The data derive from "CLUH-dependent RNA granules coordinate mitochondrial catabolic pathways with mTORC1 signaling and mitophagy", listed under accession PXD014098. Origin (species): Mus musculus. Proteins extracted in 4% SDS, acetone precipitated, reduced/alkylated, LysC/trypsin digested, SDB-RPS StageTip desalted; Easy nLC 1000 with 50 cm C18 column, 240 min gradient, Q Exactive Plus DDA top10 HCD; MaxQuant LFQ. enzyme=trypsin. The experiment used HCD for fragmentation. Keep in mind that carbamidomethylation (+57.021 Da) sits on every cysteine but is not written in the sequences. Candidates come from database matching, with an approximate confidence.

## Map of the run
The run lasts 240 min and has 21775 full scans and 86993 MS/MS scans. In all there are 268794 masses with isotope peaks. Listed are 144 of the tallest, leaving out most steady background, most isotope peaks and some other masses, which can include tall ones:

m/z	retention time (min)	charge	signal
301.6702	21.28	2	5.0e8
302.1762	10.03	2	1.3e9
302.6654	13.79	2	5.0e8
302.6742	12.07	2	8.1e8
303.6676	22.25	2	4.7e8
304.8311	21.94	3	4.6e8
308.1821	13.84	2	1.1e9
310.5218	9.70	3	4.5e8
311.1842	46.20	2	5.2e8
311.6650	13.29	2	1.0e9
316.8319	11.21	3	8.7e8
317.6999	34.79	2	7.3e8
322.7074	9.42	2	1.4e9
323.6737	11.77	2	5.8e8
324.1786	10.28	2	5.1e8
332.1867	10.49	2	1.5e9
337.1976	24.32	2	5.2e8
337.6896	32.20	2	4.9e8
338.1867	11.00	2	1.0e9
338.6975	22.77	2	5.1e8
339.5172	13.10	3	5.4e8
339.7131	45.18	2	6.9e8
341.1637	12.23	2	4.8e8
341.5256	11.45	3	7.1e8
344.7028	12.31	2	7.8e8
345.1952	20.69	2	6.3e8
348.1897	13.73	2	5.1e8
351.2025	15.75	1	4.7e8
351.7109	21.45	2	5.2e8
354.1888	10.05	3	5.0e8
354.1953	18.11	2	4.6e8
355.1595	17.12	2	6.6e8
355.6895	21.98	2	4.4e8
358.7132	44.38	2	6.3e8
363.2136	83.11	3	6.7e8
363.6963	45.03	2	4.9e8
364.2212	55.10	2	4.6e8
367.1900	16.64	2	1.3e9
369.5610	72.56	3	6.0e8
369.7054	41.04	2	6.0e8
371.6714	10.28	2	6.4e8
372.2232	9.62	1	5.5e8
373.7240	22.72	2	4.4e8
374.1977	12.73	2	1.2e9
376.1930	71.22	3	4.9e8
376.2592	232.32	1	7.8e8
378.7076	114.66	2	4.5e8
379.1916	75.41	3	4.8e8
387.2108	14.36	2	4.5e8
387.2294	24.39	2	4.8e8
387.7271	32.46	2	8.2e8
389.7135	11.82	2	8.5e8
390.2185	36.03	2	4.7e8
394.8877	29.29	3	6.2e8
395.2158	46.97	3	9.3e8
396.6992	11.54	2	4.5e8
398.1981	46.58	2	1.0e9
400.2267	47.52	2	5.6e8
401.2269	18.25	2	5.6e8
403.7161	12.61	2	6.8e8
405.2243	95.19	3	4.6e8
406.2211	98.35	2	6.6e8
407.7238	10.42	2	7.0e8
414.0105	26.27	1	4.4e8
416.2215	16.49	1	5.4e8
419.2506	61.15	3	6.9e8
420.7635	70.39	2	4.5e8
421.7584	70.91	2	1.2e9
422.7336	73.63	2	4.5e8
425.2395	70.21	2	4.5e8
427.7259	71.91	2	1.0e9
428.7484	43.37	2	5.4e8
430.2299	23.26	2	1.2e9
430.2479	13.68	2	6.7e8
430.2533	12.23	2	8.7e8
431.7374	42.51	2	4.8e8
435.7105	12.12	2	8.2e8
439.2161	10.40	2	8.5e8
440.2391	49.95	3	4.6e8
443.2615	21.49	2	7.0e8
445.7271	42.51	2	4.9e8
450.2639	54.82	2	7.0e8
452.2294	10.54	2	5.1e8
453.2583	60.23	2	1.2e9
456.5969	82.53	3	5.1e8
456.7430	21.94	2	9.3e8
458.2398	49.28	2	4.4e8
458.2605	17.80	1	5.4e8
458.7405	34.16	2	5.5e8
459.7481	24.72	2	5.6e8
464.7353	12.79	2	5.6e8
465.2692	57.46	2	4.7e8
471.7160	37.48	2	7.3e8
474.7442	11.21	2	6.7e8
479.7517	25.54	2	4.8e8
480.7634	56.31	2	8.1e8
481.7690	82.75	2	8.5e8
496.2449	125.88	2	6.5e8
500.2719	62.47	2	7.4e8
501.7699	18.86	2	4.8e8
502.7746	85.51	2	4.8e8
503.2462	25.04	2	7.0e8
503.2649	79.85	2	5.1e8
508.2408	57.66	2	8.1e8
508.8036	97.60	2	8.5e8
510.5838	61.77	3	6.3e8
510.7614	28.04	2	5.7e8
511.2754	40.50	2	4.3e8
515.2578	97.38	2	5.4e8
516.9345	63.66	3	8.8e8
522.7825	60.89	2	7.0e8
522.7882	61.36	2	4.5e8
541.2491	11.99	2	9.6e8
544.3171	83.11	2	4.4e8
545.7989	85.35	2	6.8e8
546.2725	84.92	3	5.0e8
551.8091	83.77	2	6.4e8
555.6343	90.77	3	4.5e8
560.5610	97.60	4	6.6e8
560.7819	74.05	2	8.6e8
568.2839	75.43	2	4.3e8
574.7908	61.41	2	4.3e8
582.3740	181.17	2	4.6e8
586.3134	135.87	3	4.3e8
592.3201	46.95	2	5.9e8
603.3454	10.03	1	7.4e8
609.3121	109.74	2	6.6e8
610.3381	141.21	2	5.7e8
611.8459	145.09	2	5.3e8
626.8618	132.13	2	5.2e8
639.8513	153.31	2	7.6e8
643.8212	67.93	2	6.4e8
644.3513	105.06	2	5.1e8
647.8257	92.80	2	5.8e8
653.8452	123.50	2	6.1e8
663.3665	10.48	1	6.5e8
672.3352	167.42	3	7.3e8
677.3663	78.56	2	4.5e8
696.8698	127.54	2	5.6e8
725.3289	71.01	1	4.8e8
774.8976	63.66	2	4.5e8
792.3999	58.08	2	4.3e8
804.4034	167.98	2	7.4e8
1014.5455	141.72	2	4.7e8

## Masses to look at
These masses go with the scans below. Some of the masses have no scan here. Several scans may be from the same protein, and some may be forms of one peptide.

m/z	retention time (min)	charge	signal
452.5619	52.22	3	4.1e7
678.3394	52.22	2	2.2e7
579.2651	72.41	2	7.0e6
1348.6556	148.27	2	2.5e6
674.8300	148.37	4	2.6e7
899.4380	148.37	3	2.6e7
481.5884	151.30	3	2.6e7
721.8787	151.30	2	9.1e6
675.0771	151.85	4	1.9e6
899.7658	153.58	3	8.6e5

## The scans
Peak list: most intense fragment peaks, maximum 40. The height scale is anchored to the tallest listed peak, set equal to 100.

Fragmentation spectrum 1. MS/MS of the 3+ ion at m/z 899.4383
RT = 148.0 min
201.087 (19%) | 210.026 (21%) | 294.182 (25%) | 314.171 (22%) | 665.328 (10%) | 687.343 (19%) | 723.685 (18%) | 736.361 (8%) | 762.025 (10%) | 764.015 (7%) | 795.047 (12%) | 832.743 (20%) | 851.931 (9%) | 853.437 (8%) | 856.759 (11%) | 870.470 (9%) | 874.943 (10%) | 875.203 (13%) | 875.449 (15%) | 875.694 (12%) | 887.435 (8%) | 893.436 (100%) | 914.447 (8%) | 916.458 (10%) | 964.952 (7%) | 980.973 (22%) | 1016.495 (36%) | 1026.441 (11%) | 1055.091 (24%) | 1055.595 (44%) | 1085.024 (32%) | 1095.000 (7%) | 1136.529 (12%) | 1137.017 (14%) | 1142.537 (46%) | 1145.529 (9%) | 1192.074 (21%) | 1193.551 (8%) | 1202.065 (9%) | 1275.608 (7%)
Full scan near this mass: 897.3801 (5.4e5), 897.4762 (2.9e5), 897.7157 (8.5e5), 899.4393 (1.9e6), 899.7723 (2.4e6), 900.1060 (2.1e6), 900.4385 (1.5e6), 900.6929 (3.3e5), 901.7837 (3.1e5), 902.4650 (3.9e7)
Fragment annotation: 294.182 [y2]; 870.470 [y7]; 851.931 [y15^2+]; 916.458 [y16^2+]; 980.973 [y17^2+]; 1016.495 [y18^2+]; 1085.024 [y19^2+]; 1142.537 [y20^2+]; 1192.074 [y21^2+]; 795.047 [y21^3+]; 832.743 [y22^3+]; 201.087 [b2]; 314.171 [b3]; 665.328 [b6]; 736.361 [b7]; 1095.000 [b20^2+]; 1145.529 [b21^2+]; 1202.065 [b22^2+]; 1275.608 [b23^2+]; 1136.529 [b21-H2O^2+]; 1137.017 [b21-NH3^2+]; 1193.551 [b22-NH3^2+]; 893.436 [p-H2O^3+]
Peptide: EALVDHAEEFSGRGEQATFNTLFK
Match confidence: 99%
Protein: Cytochrome P450 2A12 (Cyp2a12, P56593)

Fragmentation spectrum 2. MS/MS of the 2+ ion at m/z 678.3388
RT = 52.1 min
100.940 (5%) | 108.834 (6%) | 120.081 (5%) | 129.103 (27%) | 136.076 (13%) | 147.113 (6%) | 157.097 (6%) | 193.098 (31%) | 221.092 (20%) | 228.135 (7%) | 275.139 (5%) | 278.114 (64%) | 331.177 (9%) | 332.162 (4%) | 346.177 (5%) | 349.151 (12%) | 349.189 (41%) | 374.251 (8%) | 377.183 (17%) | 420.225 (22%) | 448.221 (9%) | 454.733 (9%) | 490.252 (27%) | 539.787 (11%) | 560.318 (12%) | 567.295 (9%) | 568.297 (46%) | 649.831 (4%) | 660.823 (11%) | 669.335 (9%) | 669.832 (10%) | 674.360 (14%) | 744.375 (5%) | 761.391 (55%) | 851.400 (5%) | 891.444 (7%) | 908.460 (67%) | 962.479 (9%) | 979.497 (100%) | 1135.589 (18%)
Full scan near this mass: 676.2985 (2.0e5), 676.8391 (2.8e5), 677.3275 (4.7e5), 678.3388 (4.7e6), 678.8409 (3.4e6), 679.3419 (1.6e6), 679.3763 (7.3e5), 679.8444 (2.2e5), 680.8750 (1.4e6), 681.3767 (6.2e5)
Fragment annotation: 147.113 [y1]; 374.251 [y3]; 560.318 [y5]; 674.360 [y6]; 761.391 [y7]; 908.460 [y8]; 454.733 [y8^2+]; 979.497 [y9]; 490.252 [y9^2+]; 539.787 [y10^2+]; 1135.589 [y11]; 568.297 [y11^2+]; 649.831 [y12^2+]; 221.092 [b2]; 278.114 [b3]; 377.183 [b4]; 448.221 [b5]; 129.103 [y1-H2O]; 962.479 [y9-NH3]; 193.098 [a2]; 349.189 [a4]; 420.225 [a5]; 669.335 [p-H2O^2+]; 669.832 [p-NH3^2+]; 157.097 [int(GV)]; 228.135 [int(GVA)]; 349.151 [int(FSN)]; 120.081 [immonium F]; 136.076 [immonium Y]
Peptide: GYGVAFSNGERAK
Match confidence: 99%
Protein: Cytochrome P450 2A12 (Cyp2a12, P56593)

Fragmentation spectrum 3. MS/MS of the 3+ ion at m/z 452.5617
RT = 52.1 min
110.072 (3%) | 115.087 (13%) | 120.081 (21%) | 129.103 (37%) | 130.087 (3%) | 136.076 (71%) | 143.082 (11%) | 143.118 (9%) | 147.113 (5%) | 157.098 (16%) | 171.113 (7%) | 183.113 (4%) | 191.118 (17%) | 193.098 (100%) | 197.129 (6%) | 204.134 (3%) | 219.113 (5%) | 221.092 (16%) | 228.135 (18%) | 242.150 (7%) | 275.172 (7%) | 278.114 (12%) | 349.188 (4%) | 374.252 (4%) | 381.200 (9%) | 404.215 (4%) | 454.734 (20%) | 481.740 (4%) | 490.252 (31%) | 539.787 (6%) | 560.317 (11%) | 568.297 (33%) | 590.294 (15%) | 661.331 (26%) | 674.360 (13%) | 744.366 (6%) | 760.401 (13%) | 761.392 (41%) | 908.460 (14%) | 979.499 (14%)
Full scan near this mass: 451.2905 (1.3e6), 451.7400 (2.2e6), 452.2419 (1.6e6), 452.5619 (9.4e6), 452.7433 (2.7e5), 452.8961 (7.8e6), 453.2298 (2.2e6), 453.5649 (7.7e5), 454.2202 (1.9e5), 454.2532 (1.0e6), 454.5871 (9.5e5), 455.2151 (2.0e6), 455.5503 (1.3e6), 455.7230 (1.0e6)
Same neutral mass as scan 2, in a different charge state and at about the same time. The peaks in common include scan 2's y6, y7, y8, y8^2+, y9, y9^2+, y10^2+ and y11^2+.
Fragment annotation: 147.113 [y1]; 374.252 [y3]; 560.317 [y5]; 674.360 [y6]; 761.392 [y7]; 381.200 [y7^2+]; 908.460 [y8]; 454.734 [y8^2+]; 979.499 [y9]; 490.252 [y9^2+]; 539.787 [y10^2+]; 568.297 [y11^2+]; 221.092 [b2]; 278.114 [b3]; 129.103 [y1-H2O]; 130.087 [y1-NH3]; 744.366 [y7-NH3]; 481.740 [y9-NH3^2+]; 193.098 [a2]; 143.118 [int(VA-CO)]; 157.098 [int(GV)]; 171.113 [int(VA)]; 191.118 [int(AF-CO)]; 219.113 [int(AF)]; 228.135 [int(GVA)]; 120.081 [immonium F]; 136.076 [immonium Y]
Peptide: GYGVAFSNGERAK
Match confidence: 99%
Protein: Cytochrome P450 2A12 (Cyp2a12, P56593)

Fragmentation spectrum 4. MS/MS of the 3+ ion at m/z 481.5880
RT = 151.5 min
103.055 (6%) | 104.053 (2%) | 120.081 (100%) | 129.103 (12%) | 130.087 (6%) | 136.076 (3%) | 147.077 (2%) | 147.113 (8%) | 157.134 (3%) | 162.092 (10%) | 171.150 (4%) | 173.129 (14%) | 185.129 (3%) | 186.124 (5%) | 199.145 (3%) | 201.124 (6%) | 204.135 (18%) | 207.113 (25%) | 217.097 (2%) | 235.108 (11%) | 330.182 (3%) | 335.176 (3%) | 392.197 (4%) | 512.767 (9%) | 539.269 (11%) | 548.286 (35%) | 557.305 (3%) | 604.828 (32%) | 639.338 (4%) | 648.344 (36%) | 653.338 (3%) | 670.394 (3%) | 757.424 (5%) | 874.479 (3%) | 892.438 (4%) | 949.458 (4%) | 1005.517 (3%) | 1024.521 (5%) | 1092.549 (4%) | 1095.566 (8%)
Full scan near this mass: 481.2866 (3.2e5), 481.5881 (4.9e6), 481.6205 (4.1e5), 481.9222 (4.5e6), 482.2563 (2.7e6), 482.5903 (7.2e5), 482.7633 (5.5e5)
Fragment annotation: 147.113 [y1]; 204.135 [y2]; 335.176 [y3]; 392.197 [y4]; 539.269 [y5]; 1024.521 [y9]; 512.767 [y9^2+]; 1095.566 [y10]; 548.286 [y10^2+]; 604.828 [y11^2+]; 648.344 [y12^2+]; 235.108 [b2]; 129.103 [y1-H2O]; 130.087 [y1-NH3]; 186.124 [y2-H2O]; 639.338 [y12-H2O^2+]; 217.097 [b2-H2O]; 330.182 [b3-H2O]; 207.113 [a2]; 157.134 [int(IA-CO)]; 173.129 [int(SI-CO)]; 185.129 [int(IA)]; 201.124 [int(SI)]; 104.053 [immonium M]; 120.081 [immonium F]
Peptide: FSIATLRDFGMGK
Match confidence: 99%
Protein: Cytochrome P450 2A12 (Cyp2a12, P56593)

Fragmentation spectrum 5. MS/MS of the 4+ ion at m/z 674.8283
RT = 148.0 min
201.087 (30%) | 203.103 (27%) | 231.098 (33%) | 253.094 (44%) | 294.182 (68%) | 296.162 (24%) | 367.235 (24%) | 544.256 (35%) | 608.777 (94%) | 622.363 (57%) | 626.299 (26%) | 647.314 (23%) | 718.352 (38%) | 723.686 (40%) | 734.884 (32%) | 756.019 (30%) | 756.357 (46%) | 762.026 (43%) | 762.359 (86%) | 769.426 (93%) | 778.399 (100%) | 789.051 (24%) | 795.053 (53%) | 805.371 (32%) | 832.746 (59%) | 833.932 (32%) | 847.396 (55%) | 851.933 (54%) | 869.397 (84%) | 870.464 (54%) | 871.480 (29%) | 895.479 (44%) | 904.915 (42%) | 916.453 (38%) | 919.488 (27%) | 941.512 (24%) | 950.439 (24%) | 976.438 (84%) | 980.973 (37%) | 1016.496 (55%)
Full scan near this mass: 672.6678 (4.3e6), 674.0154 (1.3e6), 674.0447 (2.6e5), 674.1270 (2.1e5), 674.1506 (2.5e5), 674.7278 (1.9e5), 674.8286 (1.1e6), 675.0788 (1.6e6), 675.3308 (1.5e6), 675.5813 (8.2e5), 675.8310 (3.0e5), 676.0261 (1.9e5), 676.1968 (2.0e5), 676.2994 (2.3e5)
Same neutral mass as scan 1, at another charge and at about the same time. The peaks in common include that scan's b2, y2, y15^2+, y16^2+, y17^2+, y18^2+, y21^3+ and y22^3+.
Fragment annotation: 294.182 [y2]; 622.363 [y5]; 769.426 [y6]; 941.512 [y8]; 734.884 [y13^2+]; 778.399 [y14^2+]; 851.933 [y15^2+]; 916.453 [y16^2+]; 980.973 [y17^2+]; 1016.496 [y18^2+]; 723.686 [y19^3+]; 762.026 [y20^3+]; 795.053 [y21^3+]; 832.746 [y22^3+]; 201.087 [b2]; 296.162 [b3-H2O]; 647.314 [b6-H2O]; 718.352 [b7-H2O]; 847.396 [b8-H2O]; 976.438 [b9-H2O]; 805.371 [b15-H2O^2+]; 869.397 [b16-H2O^2+]; 904.915 [b17-H2O^2+]; 253.094 [int(DH)]; 762.359 [y20^3+ 13C]
Peptide: EALVDHAEEFSGRGEQATFNTLFK
Match confidence: 99%
Protein: Cytochrome P450 2A12 (Cyp2a12, P56593)

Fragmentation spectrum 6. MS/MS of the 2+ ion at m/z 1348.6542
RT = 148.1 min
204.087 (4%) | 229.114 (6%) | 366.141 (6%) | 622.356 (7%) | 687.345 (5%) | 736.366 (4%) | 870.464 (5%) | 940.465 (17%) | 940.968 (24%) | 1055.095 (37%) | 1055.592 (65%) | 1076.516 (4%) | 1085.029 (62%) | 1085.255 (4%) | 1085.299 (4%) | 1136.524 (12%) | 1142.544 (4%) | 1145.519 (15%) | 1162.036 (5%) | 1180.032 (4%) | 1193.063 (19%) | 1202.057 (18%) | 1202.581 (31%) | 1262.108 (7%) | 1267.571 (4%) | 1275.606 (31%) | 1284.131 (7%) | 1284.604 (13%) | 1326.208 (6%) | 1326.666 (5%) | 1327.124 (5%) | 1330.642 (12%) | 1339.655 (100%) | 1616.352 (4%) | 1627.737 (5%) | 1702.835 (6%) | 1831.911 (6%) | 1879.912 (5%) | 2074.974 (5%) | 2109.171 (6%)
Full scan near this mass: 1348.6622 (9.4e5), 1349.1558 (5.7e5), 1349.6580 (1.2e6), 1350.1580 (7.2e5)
The same neutral mass as scan 1, at another charge and at about the same time. Shared peaks include that scan's b7, b21^2+, b22^2+, b23^2+, y7, y19^2+ and y20^2+.
Fragment annotation: 622.356 [y5]; 870.464 [y7]; 1702.835 [y15]; 1831.911 [y16]; 1085.029 [y19^2+]; 1142.544 [y20^2+]; 1284.131 [y23^2+]; 736.366 [b7]; 1627.737 [b15]; 2074.974 [b19]; 1145.519 [b21^2+]; 1202.057 [b22^2+]; 1275.606 [b23^2+]; 1076.516 [y19-NH3^2+]; 1267.571 [b12-H2O]; 1136.524 [b21-H2O^2+]; 1193.063 [b22-H2O^2+]; 1339.655 [p-H2O^2+]
Peptide: EALVDHAEEFSGRGEQATFNTLFK
Match confidence: 99%
Protein: Cytochrome P450 2A12 (Cyp2a12, P56593)

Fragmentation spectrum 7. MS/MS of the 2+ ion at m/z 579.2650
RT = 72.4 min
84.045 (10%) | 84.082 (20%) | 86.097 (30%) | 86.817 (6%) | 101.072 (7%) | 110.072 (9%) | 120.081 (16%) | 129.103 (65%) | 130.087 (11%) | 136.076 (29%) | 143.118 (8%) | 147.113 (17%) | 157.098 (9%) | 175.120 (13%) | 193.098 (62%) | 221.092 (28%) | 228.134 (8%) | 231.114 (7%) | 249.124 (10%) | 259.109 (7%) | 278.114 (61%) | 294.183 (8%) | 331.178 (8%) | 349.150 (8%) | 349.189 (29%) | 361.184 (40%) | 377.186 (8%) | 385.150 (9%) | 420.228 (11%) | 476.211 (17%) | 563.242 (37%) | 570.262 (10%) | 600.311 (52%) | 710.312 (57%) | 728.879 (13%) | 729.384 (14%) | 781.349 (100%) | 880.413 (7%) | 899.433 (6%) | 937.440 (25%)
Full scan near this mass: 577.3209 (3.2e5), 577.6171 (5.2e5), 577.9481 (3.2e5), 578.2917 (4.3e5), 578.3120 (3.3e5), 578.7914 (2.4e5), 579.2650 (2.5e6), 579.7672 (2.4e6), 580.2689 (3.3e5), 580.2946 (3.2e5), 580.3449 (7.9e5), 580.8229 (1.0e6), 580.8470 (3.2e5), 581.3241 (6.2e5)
Relative to scan 2, this peptide measures about 198.15 Da lighter. Shared peaks include that scan's b2, b3 and b4. Moved by the same mass: that scan's y6 to 476.211 (y4 here), y7 to 563.242 (y5 here), y8 to 710.312 (y6 here), y9 to 781.349 (y7 here), y11 to 937.440 (y9 here).
Fragment annotation: 175.120 [y1]; 361.184 [y3]; 476.211 [y4]; 563.242 [y5]; 710.312 [y6]; 781.349 [y7]; 880.413 [y8]; 937.440 [y9]; 221.092 [b2]; 278.114 [b3]; 377.186 [b4]; 193.098 [a2]; 349.189 [a4]; 570.262 [p-H2O^2+]; 129.103 [int(GV-CO)]; 157.098 [int(GV)]; 228.134 [int(GVA)]; 84.045 [immonium E-H2O]; 120.081 [immonium F]; 136.076 [immonium Y]
Peptide: GYGVAFSN[Deamidated]GER
Match confidence: 99%
Protein: Cytochrome P450 2A12 (Cyp2a12, P56593)

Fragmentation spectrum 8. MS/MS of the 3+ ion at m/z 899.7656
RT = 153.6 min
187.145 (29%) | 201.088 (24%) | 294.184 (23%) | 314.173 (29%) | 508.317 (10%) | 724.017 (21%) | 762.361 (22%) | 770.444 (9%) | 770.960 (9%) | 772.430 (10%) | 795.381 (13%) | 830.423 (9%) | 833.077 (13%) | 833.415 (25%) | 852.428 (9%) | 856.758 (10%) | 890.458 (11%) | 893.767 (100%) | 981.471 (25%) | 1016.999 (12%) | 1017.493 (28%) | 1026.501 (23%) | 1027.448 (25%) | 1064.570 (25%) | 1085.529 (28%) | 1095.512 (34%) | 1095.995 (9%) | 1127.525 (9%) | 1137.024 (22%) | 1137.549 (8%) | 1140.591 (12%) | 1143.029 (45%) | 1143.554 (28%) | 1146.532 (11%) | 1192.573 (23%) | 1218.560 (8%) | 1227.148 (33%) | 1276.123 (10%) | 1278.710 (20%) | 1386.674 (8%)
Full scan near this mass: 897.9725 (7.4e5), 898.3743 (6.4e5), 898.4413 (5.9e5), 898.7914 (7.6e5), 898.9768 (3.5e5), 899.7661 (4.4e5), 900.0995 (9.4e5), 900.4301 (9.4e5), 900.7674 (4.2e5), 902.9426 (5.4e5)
Relative to scan 1, the neutral mass is about 0.98 Da heavier. The peaks in common include scan 1's b2, b3 and y2. Moved by the same mass, divided by the ion's charge: that scan's b20^2+ to 1095.512, y15^2+ to 852.428, y17^2+ to 981.471, y18^2+ to 1016.999, y19^2+ to 1085.529.
Fragment annotation: 294.184 [y2]; 508.317 [y4]; 852.428 [y15^2+]; 981.471 [y17^2+]; 1016.999 [y18^2+]; 1085.529 [y19^2+]; 1143.029 [y20^2+]; 1192.573 [y21^2+]; 795.381 [y21^3+]; 833.077 [y22^3+]; 856.758 [y23^3+]; 201.088 [b2]; 314.173 [b3]; 1095.512 [b20^2+]; 1276.123 [y23-NH3^2+]; 1137.024 [b21-H2O^2+]; 893.767 [p-H2O^3+]; 833.415 [y22^3+ 13C]; 1017.493 [y18^2+ 13C]
Peptide: EALVDHAEEFSGRGEQATFN[Deamidated]TLFK
Match confidence: 50%
Could also be: EALVDHAEEFSGRGEQ[Deamidated]ATFNTLFK, probability 30%
The doubt is over which residue is modified.
Protein: Cytochrome P450 2A12 (Cyp2a12, P56593)

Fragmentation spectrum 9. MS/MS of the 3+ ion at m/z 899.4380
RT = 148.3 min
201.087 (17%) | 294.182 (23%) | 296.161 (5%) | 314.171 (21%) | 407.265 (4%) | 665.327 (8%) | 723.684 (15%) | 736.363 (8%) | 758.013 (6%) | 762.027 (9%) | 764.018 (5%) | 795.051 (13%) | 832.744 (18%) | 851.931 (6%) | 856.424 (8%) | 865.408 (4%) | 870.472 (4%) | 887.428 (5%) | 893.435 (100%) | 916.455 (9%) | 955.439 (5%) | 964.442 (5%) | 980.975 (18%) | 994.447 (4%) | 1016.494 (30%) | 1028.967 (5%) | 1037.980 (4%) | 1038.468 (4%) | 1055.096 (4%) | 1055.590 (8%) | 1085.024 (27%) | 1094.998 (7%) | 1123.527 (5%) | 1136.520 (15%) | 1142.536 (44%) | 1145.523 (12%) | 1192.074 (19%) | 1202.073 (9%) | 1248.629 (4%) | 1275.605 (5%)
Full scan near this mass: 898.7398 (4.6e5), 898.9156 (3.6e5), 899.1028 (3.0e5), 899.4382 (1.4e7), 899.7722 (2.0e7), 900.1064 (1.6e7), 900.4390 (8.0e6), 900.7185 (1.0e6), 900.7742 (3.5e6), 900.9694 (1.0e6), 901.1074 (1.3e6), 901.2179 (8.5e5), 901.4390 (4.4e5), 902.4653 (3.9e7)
The same precursor as scan 1 and at about the same time. The peaks in common include scan 1's y16^2+, y17^2+, y18^2+, y19^2+, y20^2+, y21^2+, y21^3+ and y22^3+.
Fragment annotation: 294.182 [y2]; 407.265 [y3]; 870.472 [y7]; 851.931 [y15^2+]; 916.455 [y16^2+]; 980.975 [y17^2+]; 1016.494 [y18^2+]; 1085.024 [y19^2+]; 1142.536 [y20^2+]; 1192.074 [y21^2+]; 795.051 [y21^3+]; 832.744 [y22^3+]; 856.424 [y23^3+]; 201.087 [b2]; 314.171 [b3]; 665.327 [b6]; 736.363 [b7]; 865.408 [b8]; 994.447 [b9]; 964.442 [b18^2+]; 1037.980 [b19^2+]; 1094.998 [b20^2+]; 1145.523 [b21^2+]; 1202.073 [b22^2+]; 1275.605 [b23^2+]; 296.161 [b3-H2O]; 955.439 [b18-H2O^2+]; 1028.967 [b19-H2O^2+]; 1136.520 [b21-H2O^2+]; 893.435 [p-H2O^3+]
Peptide: EALVDHAEEFSGRGEQATFNTLFK
Match confidence: 99%
Protein: Cytochrome P450 2A12 (Cyp2a12, P56593)

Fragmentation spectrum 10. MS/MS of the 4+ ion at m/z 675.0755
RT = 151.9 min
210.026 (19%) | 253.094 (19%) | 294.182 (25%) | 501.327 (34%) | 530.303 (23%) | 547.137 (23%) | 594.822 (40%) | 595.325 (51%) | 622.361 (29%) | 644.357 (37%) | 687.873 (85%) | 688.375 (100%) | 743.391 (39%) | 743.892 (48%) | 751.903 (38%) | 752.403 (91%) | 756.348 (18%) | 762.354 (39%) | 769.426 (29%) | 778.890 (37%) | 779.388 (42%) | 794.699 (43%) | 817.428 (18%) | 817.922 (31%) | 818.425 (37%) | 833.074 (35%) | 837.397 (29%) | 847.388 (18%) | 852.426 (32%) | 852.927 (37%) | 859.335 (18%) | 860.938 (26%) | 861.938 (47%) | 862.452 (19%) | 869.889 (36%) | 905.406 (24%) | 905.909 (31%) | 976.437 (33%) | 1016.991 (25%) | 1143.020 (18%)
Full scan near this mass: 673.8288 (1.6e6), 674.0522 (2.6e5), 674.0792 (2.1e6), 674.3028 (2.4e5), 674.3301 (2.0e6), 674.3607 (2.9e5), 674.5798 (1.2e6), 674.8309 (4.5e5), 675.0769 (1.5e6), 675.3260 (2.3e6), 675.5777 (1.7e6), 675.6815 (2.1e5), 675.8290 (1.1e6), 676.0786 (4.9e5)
Compared with scan 1, this peptide measures about 0.98 Da heavier. Recurring here: scan 1's y2. Shifted by that mass, divided by the ion's charge: scan 1's y15^2+ to 852.426, y18^2+ to 1016.991, y22^3+ to 833.074.
Fragment annotation: 294.182 [y2]; 622.361 [y5]; 769.426 [y6]; 778.890 [y14^2+]; 852.426 [y15^2+]; 1016.991 [y18^2+]; 762.354 [y20^3+]; 833.074 [y22^3+]; 752.403 [y6-NH3]; 976.437 [b9-H2O]; 869.889 [b16-H2O^2+]; 905.406 [b17-H2O^2+]; 905.909 [b17-NH3^2+]; 779.388 [y14^2+ 13C]; 852.927 [y15^2+ 13C]
Peptide: EALVDHAEEFSGRGEQ[Deamidated]ATFNTLFK
Match confidence: 80%
Protein: Cytochrome P450 2A12 (Cyp2a12, P56593), if the peptide is right

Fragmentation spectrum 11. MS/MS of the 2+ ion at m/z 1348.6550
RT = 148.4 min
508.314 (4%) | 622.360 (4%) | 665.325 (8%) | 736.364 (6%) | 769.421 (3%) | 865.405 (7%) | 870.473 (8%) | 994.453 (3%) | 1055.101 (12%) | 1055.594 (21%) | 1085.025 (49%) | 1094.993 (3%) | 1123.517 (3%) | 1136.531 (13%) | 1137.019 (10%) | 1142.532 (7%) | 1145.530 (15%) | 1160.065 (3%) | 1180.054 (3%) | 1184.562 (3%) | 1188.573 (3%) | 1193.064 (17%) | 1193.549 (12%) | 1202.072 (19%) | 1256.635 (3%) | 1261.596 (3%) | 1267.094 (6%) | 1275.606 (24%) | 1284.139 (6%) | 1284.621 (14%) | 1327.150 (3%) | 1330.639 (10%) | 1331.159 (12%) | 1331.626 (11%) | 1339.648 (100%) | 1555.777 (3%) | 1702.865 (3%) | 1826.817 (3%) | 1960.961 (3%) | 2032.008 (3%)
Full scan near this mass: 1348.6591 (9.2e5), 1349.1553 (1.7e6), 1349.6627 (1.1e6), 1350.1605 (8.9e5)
The same precursor as scan 6 and at about the same time. Recurring here: that scan's b22^2+, b23^2+, y5, y7, y15, y19^2+, y20^2+ and y23^2+.
Fragment annotation: 508.314 [y4]; 622.360 [y5]; 769.421 [y6]; 870.473 [y7]; 1555.777 [y14]; 1702.865 [y15]; 1960.961 [y17]; 2032.008 [y18]; 1085.025 [y19^2+]; 1142.532 [y20^2+]; 1284.139 [y23^2+]; 665.325 [b6]; 736.364 [b7]; 865.405 [b8]; 994.453 [b9]; 1826.817 [b17]; 1094.993 [b20^2+]; 1145.530 [b21^2+]; 1202.072 [b22^2+]; 1275.606 [b23^2+]; 1123.517 [b10-H2O]; 1136.531 [b21-H2O^2+]; 1137.019 [b21-NH3^2+]; 1193.064 [b22-H2O^2+]; 1193.549 [b22-NH3^2+]; 1267.094 [b23-NH3^2+]; 1339.648 [p-H2O^2+]
Peptide: EALVDHAEEFSGRGEQATFNTLFK
Match confidence: 99%
Protein: Cytochrome P450 2A12 (Cyp2a12, P56593)

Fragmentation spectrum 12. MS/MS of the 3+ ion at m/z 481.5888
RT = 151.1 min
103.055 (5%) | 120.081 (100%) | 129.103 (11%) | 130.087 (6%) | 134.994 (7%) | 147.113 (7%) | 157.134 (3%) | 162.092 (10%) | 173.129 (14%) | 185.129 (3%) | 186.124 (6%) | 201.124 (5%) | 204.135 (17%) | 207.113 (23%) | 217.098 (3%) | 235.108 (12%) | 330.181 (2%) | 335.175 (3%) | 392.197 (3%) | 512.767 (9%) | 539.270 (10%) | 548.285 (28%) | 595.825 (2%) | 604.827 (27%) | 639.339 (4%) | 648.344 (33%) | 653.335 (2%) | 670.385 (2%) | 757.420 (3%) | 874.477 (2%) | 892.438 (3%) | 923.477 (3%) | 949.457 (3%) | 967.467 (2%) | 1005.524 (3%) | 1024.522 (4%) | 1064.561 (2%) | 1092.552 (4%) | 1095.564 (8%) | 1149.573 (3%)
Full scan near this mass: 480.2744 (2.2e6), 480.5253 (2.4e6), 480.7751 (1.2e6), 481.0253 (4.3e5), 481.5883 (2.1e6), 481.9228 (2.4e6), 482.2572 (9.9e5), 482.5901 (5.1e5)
Same precursor as scan 4 and at about the same time. Shared peaks include scan 4's y4, y5, y9, y9^2+, y10, y10^2+, y11^2+ and y12^2+.
Fragment annotation: 147.113 [y1]; 204.135 [y2]; 335.175 [y3]; 392.197 [y4]; 539.270 [y5]; 923.477 [y8]; 1024.522 [y9]; 512.767 [y9^2+]; 1095.564 [y10]; 548.285 [y10^2+]; 604.827 [y11^2+]; 648.344 [y12^2+]; 235.108 [b2]; 129.103 [y1-H2O]; 130.087 [y1-NH3]; 186.124 [y2-H2O]; 595.825 [y11-H2O^2+]; 639.339 [y12-H2O^2+]; 217.098 [b2-H2O]; 330.181 [b3-H2O]; 207.113 [a2]; 157.134 [int(IA-CO)]; 173.129 [int(SI-CO)]; 185.129 [int(IA)]; 201.124 [int(SI)]; 120.081 [immonium F]
Peptide: FSIATLRDFGMGK
Match confidence: 99%
Protein: Cytochrome P450 2A12 (Cyp2a12, P56593)

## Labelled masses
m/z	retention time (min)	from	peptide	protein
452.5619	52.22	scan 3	GYGVAFSNGERAK	Cyp2a12
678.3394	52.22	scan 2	GYGVAFSNGERAK	Cyp2a12
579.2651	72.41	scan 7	GYGVAFSN[Deamidated]GER	Cyp2a12
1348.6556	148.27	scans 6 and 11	EALVDHAEEFSGRGEQATFNTLFK	Cyp2a12
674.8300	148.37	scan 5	EALVDHAEEFSGRGEQATFNTLFK	Cyp2a12
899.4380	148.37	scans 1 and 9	EALVDHAEEFSGRGEQATFNTLFK	Cyp2a12
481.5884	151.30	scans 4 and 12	FSIATLRDFGMGK	Cyp2a12
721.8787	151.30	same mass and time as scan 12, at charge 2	FSIATLRDFGMGK	Cyp2a12
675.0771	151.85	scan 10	EALVDHAEEFSGRGEQ[Deamidated]ATFNTLFK (uncertain)	Cyp2a12, if the peptide is right
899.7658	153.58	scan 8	EALVDHAEEFSGRGEQATFN[Deamidated]TLFK (site uncertain)	Cyp2a12

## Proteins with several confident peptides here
- Scans 1, 2, 3, 4, 5, 6, 7, 8, 9, 11 and 12: 4 peptides of Cytochrome P450 2A12 (Cyp2a12, P56593). These scans cover residues 88-124 and 129-141 of its 492 residues. Scan 10 may belong here too.